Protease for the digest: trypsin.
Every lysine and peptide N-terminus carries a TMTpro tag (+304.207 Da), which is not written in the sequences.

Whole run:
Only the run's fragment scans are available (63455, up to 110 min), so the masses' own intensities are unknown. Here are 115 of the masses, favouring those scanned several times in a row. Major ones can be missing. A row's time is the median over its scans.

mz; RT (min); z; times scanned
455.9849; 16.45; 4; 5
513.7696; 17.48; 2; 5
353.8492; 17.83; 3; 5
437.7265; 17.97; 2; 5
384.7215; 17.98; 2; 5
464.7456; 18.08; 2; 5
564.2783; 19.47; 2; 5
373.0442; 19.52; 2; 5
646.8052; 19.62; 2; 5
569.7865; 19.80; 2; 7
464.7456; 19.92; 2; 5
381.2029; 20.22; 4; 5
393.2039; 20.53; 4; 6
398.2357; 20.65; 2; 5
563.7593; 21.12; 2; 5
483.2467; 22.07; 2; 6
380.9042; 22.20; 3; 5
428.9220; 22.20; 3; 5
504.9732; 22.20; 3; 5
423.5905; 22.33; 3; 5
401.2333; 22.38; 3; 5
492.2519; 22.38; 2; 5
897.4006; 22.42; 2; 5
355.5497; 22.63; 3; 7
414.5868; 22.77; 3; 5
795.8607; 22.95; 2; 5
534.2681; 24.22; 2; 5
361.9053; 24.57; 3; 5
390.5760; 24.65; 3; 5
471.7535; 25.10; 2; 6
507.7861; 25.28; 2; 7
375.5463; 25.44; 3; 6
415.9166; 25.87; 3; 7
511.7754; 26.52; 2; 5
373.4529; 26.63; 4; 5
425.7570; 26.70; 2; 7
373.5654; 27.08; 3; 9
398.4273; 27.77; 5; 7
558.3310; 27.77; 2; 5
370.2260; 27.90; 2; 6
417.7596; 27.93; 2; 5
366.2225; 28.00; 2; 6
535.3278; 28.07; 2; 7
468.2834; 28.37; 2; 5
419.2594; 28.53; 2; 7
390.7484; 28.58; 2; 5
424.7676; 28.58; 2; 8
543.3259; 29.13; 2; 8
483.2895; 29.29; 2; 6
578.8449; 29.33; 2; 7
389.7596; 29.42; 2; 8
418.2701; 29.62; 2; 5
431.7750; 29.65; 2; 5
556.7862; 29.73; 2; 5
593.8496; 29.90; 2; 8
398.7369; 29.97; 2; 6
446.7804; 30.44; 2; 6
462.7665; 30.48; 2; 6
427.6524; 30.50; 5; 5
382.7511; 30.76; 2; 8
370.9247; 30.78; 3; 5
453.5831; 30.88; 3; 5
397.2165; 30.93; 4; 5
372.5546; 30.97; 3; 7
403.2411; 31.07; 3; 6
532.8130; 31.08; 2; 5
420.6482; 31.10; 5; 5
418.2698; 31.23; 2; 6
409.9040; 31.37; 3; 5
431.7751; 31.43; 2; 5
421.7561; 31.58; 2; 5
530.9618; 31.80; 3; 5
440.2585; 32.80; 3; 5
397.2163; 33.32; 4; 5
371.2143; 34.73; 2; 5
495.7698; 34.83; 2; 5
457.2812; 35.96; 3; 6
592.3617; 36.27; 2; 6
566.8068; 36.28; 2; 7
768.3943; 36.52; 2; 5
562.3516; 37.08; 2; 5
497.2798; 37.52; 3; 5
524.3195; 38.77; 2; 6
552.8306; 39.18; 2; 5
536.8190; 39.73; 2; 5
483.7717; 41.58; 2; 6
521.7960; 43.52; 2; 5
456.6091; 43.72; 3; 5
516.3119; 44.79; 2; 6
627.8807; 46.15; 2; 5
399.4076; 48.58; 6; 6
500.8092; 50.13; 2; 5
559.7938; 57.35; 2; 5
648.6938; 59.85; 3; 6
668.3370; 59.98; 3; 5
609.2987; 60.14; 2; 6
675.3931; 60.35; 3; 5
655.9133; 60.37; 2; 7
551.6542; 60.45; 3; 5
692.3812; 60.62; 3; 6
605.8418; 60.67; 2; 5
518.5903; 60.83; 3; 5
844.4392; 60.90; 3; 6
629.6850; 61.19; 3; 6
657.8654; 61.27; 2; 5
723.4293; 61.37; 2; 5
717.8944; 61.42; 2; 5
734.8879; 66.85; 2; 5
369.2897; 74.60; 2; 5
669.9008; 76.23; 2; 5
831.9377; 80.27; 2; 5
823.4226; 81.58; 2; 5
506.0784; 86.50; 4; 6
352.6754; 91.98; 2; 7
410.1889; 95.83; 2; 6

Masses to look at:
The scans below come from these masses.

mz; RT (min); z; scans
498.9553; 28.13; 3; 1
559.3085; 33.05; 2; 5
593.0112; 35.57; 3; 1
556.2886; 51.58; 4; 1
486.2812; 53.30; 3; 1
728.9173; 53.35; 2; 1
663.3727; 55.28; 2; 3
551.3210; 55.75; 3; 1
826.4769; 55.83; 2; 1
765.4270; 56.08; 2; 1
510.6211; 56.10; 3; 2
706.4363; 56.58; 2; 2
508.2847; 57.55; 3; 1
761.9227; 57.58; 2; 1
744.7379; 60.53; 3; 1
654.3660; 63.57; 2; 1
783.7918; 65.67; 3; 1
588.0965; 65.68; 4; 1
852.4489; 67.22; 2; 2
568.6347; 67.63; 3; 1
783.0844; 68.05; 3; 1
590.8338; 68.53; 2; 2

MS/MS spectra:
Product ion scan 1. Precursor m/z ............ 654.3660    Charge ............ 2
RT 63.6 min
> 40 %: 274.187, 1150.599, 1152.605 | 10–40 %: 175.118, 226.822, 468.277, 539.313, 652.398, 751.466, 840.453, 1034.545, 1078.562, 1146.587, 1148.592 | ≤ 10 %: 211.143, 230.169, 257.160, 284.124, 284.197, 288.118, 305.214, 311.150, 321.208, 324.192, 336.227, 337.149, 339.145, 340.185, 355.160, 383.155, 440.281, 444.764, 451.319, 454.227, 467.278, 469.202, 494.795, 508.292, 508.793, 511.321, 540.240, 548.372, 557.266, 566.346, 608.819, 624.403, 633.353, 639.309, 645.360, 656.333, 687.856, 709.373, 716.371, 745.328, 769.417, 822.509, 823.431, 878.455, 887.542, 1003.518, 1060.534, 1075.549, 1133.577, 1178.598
Assignment: YAIVAN(-nh3)DVR (likely, 65%)
Assignments: y1 (175.12); y2-NH3 (257.16); y2 (274.19); AIV internal (284.20); intact tag (305.21); VAN(-nh3)D internal (383.16); a1 (440.28); b1 (468.28); y4-NH3 (469.20); a2 (511.32); b2 (539.31); y5-NH3 (540.24); y5 (557.27); a3 (624.40); y6-NH3 (639.31); precursor-H2O 2+ (645.36); b3 (652.40); y6 (656.33); b4 (751.47); y7 (769.42); b5 (822.51); y8-NH3 (823.43); y8 (840.45); b7 (1034.55)

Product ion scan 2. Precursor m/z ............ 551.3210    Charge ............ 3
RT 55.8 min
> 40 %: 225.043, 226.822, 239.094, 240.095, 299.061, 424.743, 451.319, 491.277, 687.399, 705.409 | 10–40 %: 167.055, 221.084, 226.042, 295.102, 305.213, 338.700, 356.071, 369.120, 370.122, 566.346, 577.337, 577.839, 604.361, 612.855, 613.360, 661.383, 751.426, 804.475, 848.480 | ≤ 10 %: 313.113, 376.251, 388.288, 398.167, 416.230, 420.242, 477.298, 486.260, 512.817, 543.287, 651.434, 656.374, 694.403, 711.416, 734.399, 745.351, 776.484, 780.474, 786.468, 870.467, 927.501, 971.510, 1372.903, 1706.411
Assignment: ADITVPGQDK (near certain, 99%)
Assignments: intact tag (305.21); y3-H2O 2+ (338.70); b1 (376.25); PGQD internal (398.17); y5-NH3 2+ (416.23); y5 2+ (424.74); y1 (451.32); b2 (491.28); y2 (566.35); b3 (604.36); b4-H2O (687.40); y3 (694.40); b4 (705.41); y4-NH3 (734.40); y4 (751.43); a5 (776.48); b5-H2O (786.47); b5 (804.48); y5 (848.48)

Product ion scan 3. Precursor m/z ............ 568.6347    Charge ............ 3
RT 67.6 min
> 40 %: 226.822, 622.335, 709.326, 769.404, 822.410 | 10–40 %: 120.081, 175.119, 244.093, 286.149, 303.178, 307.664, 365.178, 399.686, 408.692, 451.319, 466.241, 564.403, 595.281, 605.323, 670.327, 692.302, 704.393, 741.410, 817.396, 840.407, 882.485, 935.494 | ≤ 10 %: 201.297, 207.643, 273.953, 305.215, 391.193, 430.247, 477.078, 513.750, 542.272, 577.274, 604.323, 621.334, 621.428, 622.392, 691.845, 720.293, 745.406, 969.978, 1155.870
Assignment: TSEFLLNEYQR (near certain, 99%)
Assignments: imm(F) (120.08); y1 (175.12); NE internal (244.09); y2-NH3 (286.15); y2 (303.18); intact tag (305.22); y3 (466.24); y4-H2O (577.27); y4 (595.28); b3-H2O (604.32); b3 (622.34); y5-NH3 (692.30); y5 (709.33); a4 (741.41); b4 (769.40); y6 (822.41); b5 (882.49); y7 (935.49)

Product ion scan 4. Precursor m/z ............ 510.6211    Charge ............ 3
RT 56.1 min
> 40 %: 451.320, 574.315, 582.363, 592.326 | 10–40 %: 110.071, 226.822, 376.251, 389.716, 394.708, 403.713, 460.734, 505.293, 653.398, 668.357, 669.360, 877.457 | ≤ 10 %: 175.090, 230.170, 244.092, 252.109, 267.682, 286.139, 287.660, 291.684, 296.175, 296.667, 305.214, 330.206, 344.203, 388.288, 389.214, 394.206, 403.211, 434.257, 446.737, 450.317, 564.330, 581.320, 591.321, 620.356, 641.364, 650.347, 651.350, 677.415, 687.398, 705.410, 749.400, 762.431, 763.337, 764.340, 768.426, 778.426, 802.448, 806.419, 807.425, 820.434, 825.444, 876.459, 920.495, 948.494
Assignment: AESIGDAMK (near certain, 99%)
Assignments: GDA internal (244.09); IGD internal (286.14); y2 2+ (291.68); intact tag (305.21); b1 (376.25); y1 (451.32); b2 (505.29); a3 (564.33); b3-H2O (574.32); y2 (582.36); b3 (592.33); y3 (653.40); a4 (677.42); b4-H2O (687.40); b4 (705.41); b5 (762.43); y4 (768.43); y5 (825.44); b6 (877.46); a7 (920.50); b7 (948.49)

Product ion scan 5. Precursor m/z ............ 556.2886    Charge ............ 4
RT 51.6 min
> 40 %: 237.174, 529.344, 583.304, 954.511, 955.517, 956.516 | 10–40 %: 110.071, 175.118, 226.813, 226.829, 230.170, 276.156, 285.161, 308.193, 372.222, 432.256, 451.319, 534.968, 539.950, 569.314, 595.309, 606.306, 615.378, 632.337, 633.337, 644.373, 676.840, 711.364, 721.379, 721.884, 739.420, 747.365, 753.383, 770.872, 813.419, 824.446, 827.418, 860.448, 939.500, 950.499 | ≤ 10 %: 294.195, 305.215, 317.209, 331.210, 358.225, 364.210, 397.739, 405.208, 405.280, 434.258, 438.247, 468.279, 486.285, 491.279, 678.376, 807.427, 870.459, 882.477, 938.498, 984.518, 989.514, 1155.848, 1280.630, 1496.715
Assignment: GEDLREQGYMGLHTVGR (near certain, 99%)
Assignments: imm(H) (110.07); y1 (175.12); y5-H2O 2+ (276.16); y5 2+ (285.16); intact tag (305.22); y3 (331.21); y4 (432.26); b5 2+ (438.25); b2 (491.28); y5 (569.31); b8 2+ (595.31); b3 (606.31); b9 2+ (676.84); y7 (739.42); b11 2+ (770.87); b12 2+ (827.42); y8 (870.46)

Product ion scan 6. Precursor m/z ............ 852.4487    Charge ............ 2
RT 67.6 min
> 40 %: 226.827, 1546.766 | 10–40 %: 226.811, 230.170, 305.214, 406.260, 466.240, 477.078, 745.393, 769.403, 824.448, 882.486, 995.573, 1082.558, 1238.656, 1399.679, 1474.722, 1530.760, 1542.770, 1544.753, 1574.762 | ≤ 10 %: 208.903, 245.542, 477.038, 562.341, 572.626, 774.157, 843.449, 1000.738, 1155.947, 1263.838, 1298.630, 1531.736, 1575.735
Same neutral mass as scan 3, at another charge and at about the same time. Shared peaks include scan 3's b4, b5 and y3.
Assignment: TSEFLLNEYQR (near certain, 99%)
Assignments: intact tag (305.21); b1 (406.26); y3 (466.24); b4 (769.40); precursor-H2O 2+ (843.45); b5 (882.49); b6 (995.57); y8 (1082.56); b8 (1238.66); y10 (1298.63)

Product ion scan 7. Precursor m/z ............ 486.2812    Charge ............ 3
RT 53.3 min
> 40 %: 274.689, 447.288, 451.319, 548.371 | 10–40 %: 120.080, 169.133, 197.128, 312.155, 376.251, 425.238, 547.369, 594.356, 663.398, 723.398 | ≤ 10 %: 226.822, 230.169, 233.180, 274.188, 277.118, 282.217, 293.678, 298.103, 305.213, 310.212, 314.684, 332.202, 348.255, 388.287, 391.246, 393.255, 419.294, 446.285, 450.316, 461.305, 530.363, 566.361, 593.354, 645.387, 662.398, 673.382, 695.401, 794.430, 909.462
Assignment: AAFEADPK (near certain, 99%)
Assignments: imm(F) (120.08); y2 2+ (274.69); FE internal (277.12); intact tag (305.21); y3 2+ (332.20); a1 (348.26); b1 (376.25); a2 (419.29); b2 (447.29); y1 (451.32); y2-H2O (530.36); y2 (548.37); a3 (566.36); b3 (594.36); y3-H2O (645.39); y3 (663.40); a4 (695.40); b4 (723.40); b5 (794.43); b6 (909.46)

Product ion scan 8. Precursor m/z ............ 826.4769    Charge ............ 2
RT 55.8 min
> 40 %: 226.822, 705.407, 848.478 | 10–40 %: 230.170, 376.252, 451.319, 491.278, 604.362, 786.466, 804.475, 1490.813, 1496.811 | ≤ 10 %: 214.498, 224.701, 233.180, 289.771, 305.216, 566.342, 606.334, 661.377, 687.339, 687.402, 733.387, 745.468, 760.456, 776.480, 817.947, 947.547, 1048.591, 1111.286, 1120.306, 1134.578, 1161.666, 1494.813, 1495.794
Same neutral mass as scan 2, at another charge and at about the same time. Shared peaks include scan 2's b1, b2, b3, b4, b5, y1, y2 and y5.
Assignment: ADITVPGQDK (near certain, 99%)
Assignments: intact tag (305.22); b1 (376.25); y1 (451.32); b2 (491.28); y2 (566.34); b3 (604.36); b4-H2O (687.40); b4 (705.41); a5 (776.48); b5-H2O (786.47); b5 (804.48); y5 (848.48); y6 (947.55); y7 (1048.59); y8 (1161.67)

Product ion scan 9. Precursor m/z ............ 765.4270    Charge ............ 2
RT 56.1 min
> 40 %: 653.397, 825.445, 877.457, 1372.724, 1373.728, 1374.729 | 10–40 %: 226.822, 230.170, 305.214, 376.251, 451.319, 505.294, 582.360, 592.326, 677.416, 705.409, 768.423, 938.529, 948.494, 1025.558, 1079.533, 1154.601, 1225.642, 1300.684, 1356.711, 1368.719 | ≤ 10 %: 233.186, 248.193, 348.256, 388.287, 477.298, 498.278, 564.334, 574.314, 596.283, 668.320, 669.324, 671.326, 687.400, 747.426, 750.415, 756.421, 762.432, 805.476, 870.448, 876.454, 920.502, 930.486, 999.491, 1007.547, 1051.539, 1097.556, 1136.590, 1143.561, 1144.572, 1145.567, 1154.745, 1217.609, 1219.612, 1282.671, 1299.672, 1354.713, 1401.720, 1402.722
The same neutral mass as scan 4, at another charge and at about the same time. Shared peaks include scan 4's b5, b6, b7, y1, y2, y3, y4 and y5.
Assignment: AESIGDAMK (near certain, 99%)
Assignments: intact tag (305.21); a1 (348.26); b1 (376.25); y1 (451.32); a2 (477.30); b2 (505.29); a3 (564.33); b3-H2O (574.31); y2 (582.36); b3 (592.33); y3 (653.40); a4 (677.42); b4-H2O (687.40); b4 (705.41); y4-H2O (750.42); precursor-H2O 2+ (756.42); b5 (762.43); y4 (768.42); y5 (825.45); b6 (877.46); a7 (920.50); b7-H2O (930.49); y6 (938.53); b7 (948.49); y7-H2O (1007.55); y7 (1025.56); a8 (1051.54); b8 (1079.53); y8-H2O (1136.59); y8 (1154.60)

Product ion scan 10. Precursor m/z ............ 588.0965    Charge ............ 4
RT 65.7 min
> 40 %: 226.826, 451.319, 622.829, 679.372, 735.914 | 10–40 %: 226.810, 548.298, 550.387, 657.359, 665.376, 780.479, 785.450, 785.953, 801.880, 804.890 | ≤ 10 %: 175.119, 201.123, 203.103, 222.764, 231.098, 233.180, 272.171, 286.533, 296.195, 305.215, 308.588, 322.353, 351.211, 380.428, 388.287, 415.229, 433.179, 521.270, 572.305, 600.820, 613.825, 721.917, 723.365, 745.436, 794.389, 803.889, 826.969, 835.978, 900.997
Assignment: QDPVRDQTLIVTEVK (near certain, 99%)
Assignments: VT internal (201.12); TE-CO internal (203.10); TE internal (231.10); intact tag (305.22); y1 (451.32); b2 (548.30); y2 (550.39); b7 2+ (572.31); b8-H2O 2+ (613.83); b8 2+ (622.83); b9 2+ (679.37); b10 2+ (735.91); y4 (780.48); b11 2+ (785.45); b11 2+ isotope (785.95); b12-H2O 2+ (826.97); b12 2+ (835.98)

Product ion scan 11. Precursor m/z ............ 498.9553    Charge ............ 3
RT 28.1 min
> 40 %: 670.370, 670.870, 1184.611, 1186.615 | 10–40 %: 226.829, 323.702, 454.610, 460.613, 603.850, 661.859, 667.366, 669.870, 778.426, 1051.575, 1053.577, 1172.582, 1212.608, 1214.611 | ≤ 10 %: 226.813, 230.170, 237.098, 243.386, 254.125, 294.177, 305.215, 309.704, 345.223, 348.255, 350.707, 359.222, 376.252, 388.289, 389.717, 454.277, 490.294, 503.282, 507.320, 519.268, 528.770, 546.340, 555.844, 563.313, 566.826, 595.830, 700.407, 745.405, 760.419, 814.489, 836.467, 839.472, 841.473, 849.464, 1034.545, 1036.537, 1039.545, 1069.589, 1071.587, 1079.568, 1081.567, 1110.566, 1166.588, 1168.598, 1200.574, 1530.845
Assignment: ANRAPKDD (very likely, 90%)
Assignments: intact tag (305.22); b3 2+ (323.70); a1 (348.26); b4-NH3 2+ (350.71); b4 2+ (359.22); b1 (376.25); y4 2+ (389.72); b2 (490.29); y6 2+ (503.28); b4-NH3 (700.41); y4-H2O (760.42); y4 (778.43); b5 (814.49); y5 (849.46)

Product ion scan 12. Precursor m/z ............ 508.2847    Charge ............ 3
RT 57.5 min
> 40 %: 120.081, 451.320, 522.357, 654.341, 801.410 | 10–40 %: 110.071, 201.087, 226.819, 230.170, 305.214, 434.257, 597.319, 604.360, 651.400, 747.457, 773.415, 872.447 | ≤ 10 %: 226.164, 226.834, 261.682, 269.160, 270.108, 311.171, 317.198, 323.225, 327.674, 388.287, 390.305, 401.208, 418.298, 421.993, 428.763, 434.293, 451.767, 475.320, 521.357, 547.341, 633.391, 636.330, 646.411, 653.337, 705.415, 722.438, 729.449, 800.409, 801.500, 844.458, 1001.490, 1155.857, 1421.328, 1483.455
Assignment: EYGFAEAK (near certain, 99%)
Assignments: imm(F) (120.08); AE internal (201.09); y1 2+ (226.16); y2 2+ (261.68); intact tag (305.21); y3-H2O 2+ (317.20); b1 (434.26); y1-NH3 (434.29); y1 (451.32); y2 (522.36); b2 (597.32); y3-H2O (633.39); b3-H2O (636.33); y3 (651.40); b3 (654.34); y4-NH3 (705.42); y4 (722.44); a4 (773.42); b4 (801.41); a5 (844.46); b5 (872.45); b6 (1001.49)

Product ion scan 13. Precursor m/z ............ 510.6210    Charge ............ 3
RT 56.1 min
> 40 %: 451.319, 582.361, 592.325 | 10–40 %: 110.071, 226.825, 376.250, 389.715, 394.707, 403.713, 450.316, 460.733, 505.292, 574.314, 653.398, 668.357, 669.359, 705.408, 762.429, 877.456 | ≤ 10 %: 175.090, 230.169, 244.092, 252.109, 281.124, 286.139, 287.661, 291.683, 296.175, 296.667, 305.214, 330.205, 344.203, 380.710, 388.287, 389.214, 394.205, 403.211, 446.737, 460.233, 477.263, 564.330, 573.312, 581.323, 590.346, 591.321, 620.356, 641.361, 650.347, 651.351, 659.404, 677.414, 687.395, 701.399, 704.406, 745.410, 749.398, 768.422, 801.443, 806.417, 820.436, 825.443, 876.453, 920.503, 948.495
The same precursor as scan 4 and at about the same time. Recurring here: scan 4's b6, b7, y1, y2, y2 2+, y3, y4 and y5.
Assignment: AESIGDAMK (near certain, 99%)
Assignments: GDA internal (244.09); IGD internal (286.14); y2 2+ (291.68); intact tag (305.21); b1 (376.25); y1 (451.32); b2 (505.29); a3 (564.33); b3-H2O (574.31); y2 (582.36); b3 (592.33); y3 (653.40); a4 (677.41); b4-H2O (687.40); b4 (705.41); b5 (762.43); y4 (768.42); y5 (825.44); b6 (877.46); a7 (920.50); b7 (948.50)

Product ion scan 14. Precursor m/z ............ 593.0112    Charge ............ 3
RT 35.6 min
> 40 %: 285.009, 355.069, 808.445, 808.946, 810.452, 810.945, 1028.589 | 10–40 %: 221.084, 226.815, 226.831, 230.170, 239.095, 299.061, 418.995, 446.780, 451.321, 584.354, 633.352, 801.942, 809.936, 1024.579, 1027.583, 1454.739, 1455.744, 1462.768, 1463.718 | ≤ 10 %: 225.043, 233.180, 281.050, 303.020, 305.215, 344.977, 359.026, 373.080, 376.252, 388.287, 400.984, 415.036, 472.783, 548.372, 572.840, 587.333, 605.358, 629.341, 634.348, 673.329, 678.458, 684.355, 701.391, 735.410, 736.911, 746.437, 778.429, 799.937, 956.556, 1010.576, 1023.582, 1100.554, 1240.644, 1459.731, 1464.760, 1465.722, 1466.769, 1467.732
Assignment: AQELSHEAKR (very likely, 90%)
Assignments: intact tag (305.22); b1 (376.25); y5 2+ (472.78); y7 2+ (572.84); precursor-NH3 3+ (587.33); a3 (605.36); b3 (633.35); y3 (678.46); y9 2+ (701.39); b4 (746.44)

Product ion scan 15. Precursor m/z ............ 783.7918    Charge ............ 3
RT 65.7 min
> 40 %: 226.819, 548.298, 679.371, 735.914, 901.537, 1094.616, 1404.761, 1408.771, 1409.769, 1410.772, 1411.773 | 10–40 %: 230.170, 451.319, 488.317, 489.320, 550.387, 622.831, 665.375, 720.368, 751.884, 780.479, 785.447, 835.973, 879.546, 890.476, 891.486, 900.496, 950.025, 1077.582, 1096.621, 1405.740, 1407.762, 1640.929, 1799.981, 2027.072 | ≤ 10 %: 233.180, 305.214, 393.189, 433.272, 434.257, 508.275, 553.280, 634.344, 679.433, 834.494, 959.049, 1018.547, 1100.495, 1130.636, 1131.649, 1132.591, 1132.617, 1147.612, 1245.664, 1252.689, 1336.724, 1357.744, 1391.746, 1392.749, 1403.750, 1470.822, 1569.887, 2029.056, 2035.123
The same neutral mass as scan 10, in a different charge state and at about the same time. The peaks in common include that scan's b8 2+, b9 2+, b10 2+, b11 2+, b12 2+, y1, y2 and y4.
Assignment: QDPVRDQTLIVTEVK (near certain, 99%)
Assignments: intact tag (305.21); b1 (433.27); y1 (451.32); b6 2+ (508.28); b2 (548.30); y2 (550.39); b8 2+ (622.83); b9 2+ (679.37); y3 (679.43); b10 2+ (735.91); y4 (780.48); b11 2+ (785.45); b12 2+ (835.97); y5 (879.55); b13-H2O 2+ (891.49); b13 2+ (900.50); y13 2+ (901.54); b14 2+ (950.03); y14 2+ (959.05); b9 (1357.74); b10 (1470.82); b11 (1569.89); b13 (1799.98)
Apparently also in the isolation window: GGGTGTNGQALNQGIIVDMSR (3+), giving y3 (393.19); b5 (634.34); y6 (720.37); y8 (890.48); y11 (1245.66)

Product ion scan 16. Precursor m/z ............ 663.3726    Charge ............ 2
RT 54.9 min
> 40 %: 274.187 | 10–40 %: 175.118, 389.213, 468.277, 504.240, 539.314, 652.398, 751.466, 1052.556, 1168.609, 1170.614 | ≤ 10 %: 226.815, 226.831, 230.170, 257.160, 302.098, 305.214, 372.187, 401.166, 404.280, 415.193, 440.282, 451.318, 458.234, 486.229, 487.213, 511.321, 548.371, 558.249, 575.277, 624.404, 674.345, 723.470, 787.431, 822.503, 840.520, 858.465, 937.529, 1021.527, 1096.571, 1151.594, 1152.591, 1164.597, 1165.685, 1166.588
Assignment: YAIVAN(deam)DVR (near certain, 99%)
Assignments: y1 (175.12); y2-NH3 (257.16); y2 (274.19); AN(deam)D internal (302.10); intact tag (305.21); y3-NH3 (372.19); y3 (389.21); VAN(deam)D internal (401.17); a1 (440.28); b1 (468.28); y4-H2O (486.23); y4-NH3 (487.21); y4 (504.24); a2 (511.32); b2 (539.31); y5-NH3 (558.25); y5 (575.28); a3 (624.40); b3 (652.40); y6 (674.35); a4 (723.47); b4 (751.47); y7 (787.43); b5 (822.50); y8 (858.47); b6 (937.53); b7 (1052.56)

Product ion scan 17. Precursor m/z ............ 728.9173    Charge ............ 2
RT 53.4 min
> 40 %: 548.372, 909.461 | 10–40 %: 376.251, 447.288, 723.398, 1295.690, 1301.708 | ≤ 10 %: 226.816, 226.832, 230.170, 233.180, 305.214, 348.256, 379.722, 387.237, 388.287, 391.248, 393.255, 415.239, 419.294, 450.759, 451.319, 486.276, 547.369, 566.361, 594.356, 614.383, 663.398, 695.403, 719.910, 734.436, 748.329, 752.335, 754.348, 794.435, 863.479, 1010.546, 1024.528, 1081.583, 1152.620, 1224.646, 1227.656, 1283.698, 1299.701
The same neutral mass as scan 7, in a different charge state and at about the same time. The peaks in common include scan 7's b2, b3, b4, b5, b6, y1, y2 and y3.
Assignment: AAFEADPK (near certain, 99%)
Assignments: intact tag (305.21); a1 (348.26); b1 (376.25); a2 (419.29); b2 (447.29); y1 (451.32); y2 (548.37); a3 (566.36); b3 (594.36); y3 (663.40); a4 (695.40); precursor-H2O 2+ (719.91); b4 (723.40); y4 (734.44); b5 (794.44); y5 (863.48); b6 (909.46); y6 (1010.55); y7 (1081.58)

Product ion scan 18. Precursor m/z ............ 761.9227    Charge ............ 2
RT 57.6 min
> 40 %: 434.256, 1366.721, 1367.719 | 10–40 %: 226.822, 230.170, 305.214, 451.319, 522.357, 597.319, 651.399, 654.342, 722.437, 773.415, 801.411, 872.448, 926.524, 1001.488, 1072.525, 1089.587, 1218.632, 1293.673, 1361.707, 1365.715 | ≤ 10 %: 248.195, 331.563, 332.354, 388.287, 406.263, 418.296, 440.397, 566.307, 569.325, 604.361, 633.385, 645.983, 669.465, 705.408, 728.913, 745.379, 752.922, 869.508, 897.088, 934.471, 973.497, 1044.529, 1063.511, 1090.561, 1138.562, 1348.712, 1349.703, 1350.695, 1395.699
Same neutral mass as scan 12, at another charge and at about the same time. The peaks in common include scan 12's b3, b4, b5, b6, y1, y2, y3 and y4.
Assignment: EYGFAEAK (near certain, 99%)
Assignments: intact tag (305.21); a1 (406.26); b1 (434.26); y1 (451.32); y2 (522.36); a2 (569.33); b2 (597.32); y3-H2O (633.39); y3 (651.40); b3 (654.34); y4-NH3 (705.41); y4 (722.44); precursor-H2O 2+ (752.92); a4 (773.42); b4 (801.41); y5 (869.51); b5 (872.45); y6 (926.52); a6 (973.50); b6 (1001.49); a7 (1044.53); b7 (1072.53); y7 (1089.59)

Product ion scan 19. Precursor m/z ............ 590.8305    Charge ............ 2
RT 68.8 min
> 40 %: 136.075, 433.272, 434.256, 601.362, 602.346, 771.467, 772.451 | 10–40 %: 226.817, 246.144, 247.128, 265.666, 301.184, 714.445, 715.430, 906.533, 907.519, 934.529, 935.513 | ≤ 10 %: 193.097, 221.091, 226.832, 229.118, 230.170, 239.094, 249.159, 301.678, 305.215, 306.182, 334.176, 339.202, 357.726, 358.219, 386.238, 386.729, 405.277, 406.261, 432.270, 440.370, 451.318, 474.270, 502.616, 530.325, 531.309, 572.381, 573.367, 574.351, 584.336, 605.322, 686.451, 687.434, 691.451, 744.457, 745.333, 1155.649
Assignment: QPALGYLN(deam) (very likely, 95%)
Assignments: imm(Y) (136.08); GY-CO internal (193.10); GY internal (221.09); y2-H2O (229.12); y2 (247.13); intact tag (305.22); LGY internal (334.18); PALG internal (339.20); a1 (405.28); b1 (433.27); b2 (530.33); a3 (573.37); b3-NH3 (584.34); b3 (601.36); a4 (686.45); b4 (714.45); b5 (771.47); a6 (906.53); b6 (934.53)

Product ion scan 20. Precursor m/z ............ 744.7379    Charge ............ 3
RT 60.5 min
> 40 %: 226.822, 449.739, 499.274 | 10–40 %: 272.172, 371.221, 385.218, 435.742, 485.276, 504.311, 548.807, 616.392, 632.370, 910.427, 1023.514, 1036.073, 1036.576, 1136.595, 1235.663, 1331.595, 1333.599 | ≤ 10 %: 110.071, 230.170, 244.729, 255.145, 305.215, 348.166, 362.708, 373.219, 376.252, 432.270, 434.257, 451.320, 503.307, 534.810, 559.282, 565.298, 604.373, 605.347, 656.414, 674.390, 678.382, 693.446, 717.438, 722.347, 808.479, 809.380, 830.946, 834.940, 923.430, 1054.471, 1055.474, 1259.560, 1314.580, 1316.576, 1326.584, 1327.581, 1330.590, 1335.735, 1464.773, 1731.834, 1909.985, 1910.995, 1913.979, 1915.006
Assignment: AQQHEVVLLTSYGETPR (near certain, 99%)
Assignments: imm(H) (110.07); y2-NH3 (255.15); y2 (272.17); intact tag (305.22); y3 (373.22); b1 (376.25); b4 2+ (385.22); b5 2+ (449.74); b6 2+ (499.27); b2 (504.31); b7 2+ (548.81); y5 (559.28); a3 (604.37); b8 2+ (605.35); b3 (632.37); y6 (722.35); y7 (809.38); y8 (910.43); y9 (1023.51); y10 (1136.60); y11 (1235.66)

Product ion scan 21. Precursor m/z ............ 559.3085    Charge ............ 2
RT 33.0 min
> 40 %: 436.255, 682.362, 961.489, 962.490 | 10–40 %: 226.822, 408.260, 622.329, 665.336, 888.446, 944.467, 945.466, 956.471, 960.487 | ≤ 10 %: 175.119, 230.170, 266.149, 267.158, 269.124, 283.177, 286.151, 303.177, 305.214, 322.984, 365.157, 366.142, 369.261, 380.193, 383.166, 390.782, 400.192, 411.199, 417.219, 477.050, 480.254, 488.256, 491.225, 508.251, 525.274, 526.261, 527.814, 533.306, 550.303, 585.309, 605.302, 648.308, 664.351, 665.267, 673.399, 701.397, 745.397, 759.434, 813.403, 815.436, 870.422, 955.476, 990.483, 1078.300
Assignment: MPPANQR (near certain, 99%)
Assignments: y1 (175.12); PPA internal (266.15); y2-NH3 (286.15); y2 (303.18); intact tag (305.21); PPAN internal (380.19); y3-NH3 (400.19); a1 (408.26); PANQ internal (411.20); y3 (417.22); b1 (436.26); y4 (488.26); PPANQ internal (508.25); b2 (533.31); precursor-H2O 2+ (550.30); y5 (585.31); y6-NH3 (665.34); a4 (673.40); y6 (682.36); b4 (701.40); b5 (815.44)

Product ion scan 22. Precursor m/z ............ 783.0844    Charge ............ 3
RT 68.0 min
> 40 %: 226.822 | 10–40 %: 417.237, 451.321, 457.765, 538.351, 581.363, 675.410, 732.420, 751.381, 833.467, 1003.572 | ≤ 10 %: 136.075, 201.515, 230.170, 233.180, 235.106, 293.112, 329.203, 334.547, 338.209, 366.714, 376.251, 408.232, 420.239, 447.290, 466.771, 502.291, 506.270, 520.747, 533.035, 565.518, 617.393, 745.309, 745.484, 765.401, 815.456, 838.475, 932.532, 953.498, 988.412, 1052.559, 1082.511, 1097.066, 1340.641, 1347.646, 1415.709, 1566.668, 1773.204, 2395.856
Assignment: AAGLDTVAYEVDYHSK (near certain, 99%)
Assignments: imm(Y) (136.08); y3-H2O 2+ (329.20); y3 2+ (338.21); b1 (376.25); b2 (447.29); y1 (451.32); y2 (538.35); b4 (617.39); y3 (675.41); b5 (732.42); b6-H2O (815.46); b6 (833.47); y4 (838.48); b7 (932.53); y5 (953.50); b8 (1003.57); y6 (1052.56); y9 (1415.71)

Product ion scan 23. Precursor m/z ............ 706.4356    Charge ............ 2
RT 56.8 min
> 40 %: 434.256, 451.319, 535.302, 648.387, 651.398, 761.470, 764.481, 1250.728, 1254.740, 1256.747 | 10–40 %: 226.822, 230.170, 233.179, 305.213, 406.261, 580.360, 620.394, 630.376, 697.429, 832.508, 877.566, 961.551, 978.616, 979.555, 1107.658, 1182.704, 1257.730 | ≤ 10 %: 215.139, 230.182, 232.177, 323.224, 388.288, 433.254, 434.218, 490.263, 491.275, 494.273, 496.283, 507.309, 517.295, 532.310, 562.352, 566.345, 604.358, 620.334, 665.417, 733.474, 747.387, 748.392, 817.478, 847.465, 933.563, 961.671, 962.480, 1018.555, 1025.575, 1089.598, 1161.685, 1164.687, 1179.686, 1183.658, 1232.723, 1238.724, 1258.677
Assignment: ETIIAEK (very likely, 95%)
Assignments: TI internal (215.14); intact tag (305.21); a1 (406.26); b1 (434.26); y1 (451.32); a2 (507.31); b2-H2O (517.30); b2 (535.30); y2-H2O (562.35); y2 (580.36); a3 (620.39); b3-H2O (630.38); b3 (648.39); y3 (651.40); precursor-H2O 2+ (697.43); a4 (733.47); b4 (761.47); y4 (764.48); b5 (832.51); y5 (877.57); b6 (961.55); y6 (978.62)

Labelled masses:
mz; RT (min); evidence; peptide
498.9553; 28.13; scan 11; ANRAPKDD
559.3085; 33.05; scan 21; MPPANQR
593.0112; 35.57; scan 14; AQELSHEAKR
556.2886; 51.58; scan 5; GEDLREQGYMGLHTVGR
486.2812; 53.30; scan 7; AAFEADPK
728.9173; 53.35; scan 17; AAFEADPK
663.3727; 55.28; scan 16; YAIVAN(deam)DVR
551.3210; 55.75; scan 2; ADITVPGQDK
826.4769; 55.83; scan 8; ADITVPGQDK
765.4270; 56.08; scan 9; AESIGDAMK
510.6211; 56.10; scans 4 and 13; AESIGDAMK
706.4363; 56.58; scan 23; ETIIAEK
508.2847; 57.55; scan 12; EYGFAEAK
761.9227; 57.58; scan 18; EYGFAEAK
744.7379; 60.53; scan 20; AQQHEVVLLTSYGETPR
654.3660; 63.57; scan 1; YAIVAN(-nh3)DVR (uncertain)
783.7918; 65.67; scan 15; QDPVRDQTLIVTEVK
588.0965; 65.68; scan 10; QDPVRDQTLIVTEVK
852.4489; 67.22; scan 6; TSEFLLNEYQR
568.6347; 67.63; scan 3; TSEFLLNEYQR
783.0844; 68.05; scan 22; AAGLDTVAYEVDYHSK
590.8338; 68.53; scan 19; QPALGYLN(deam)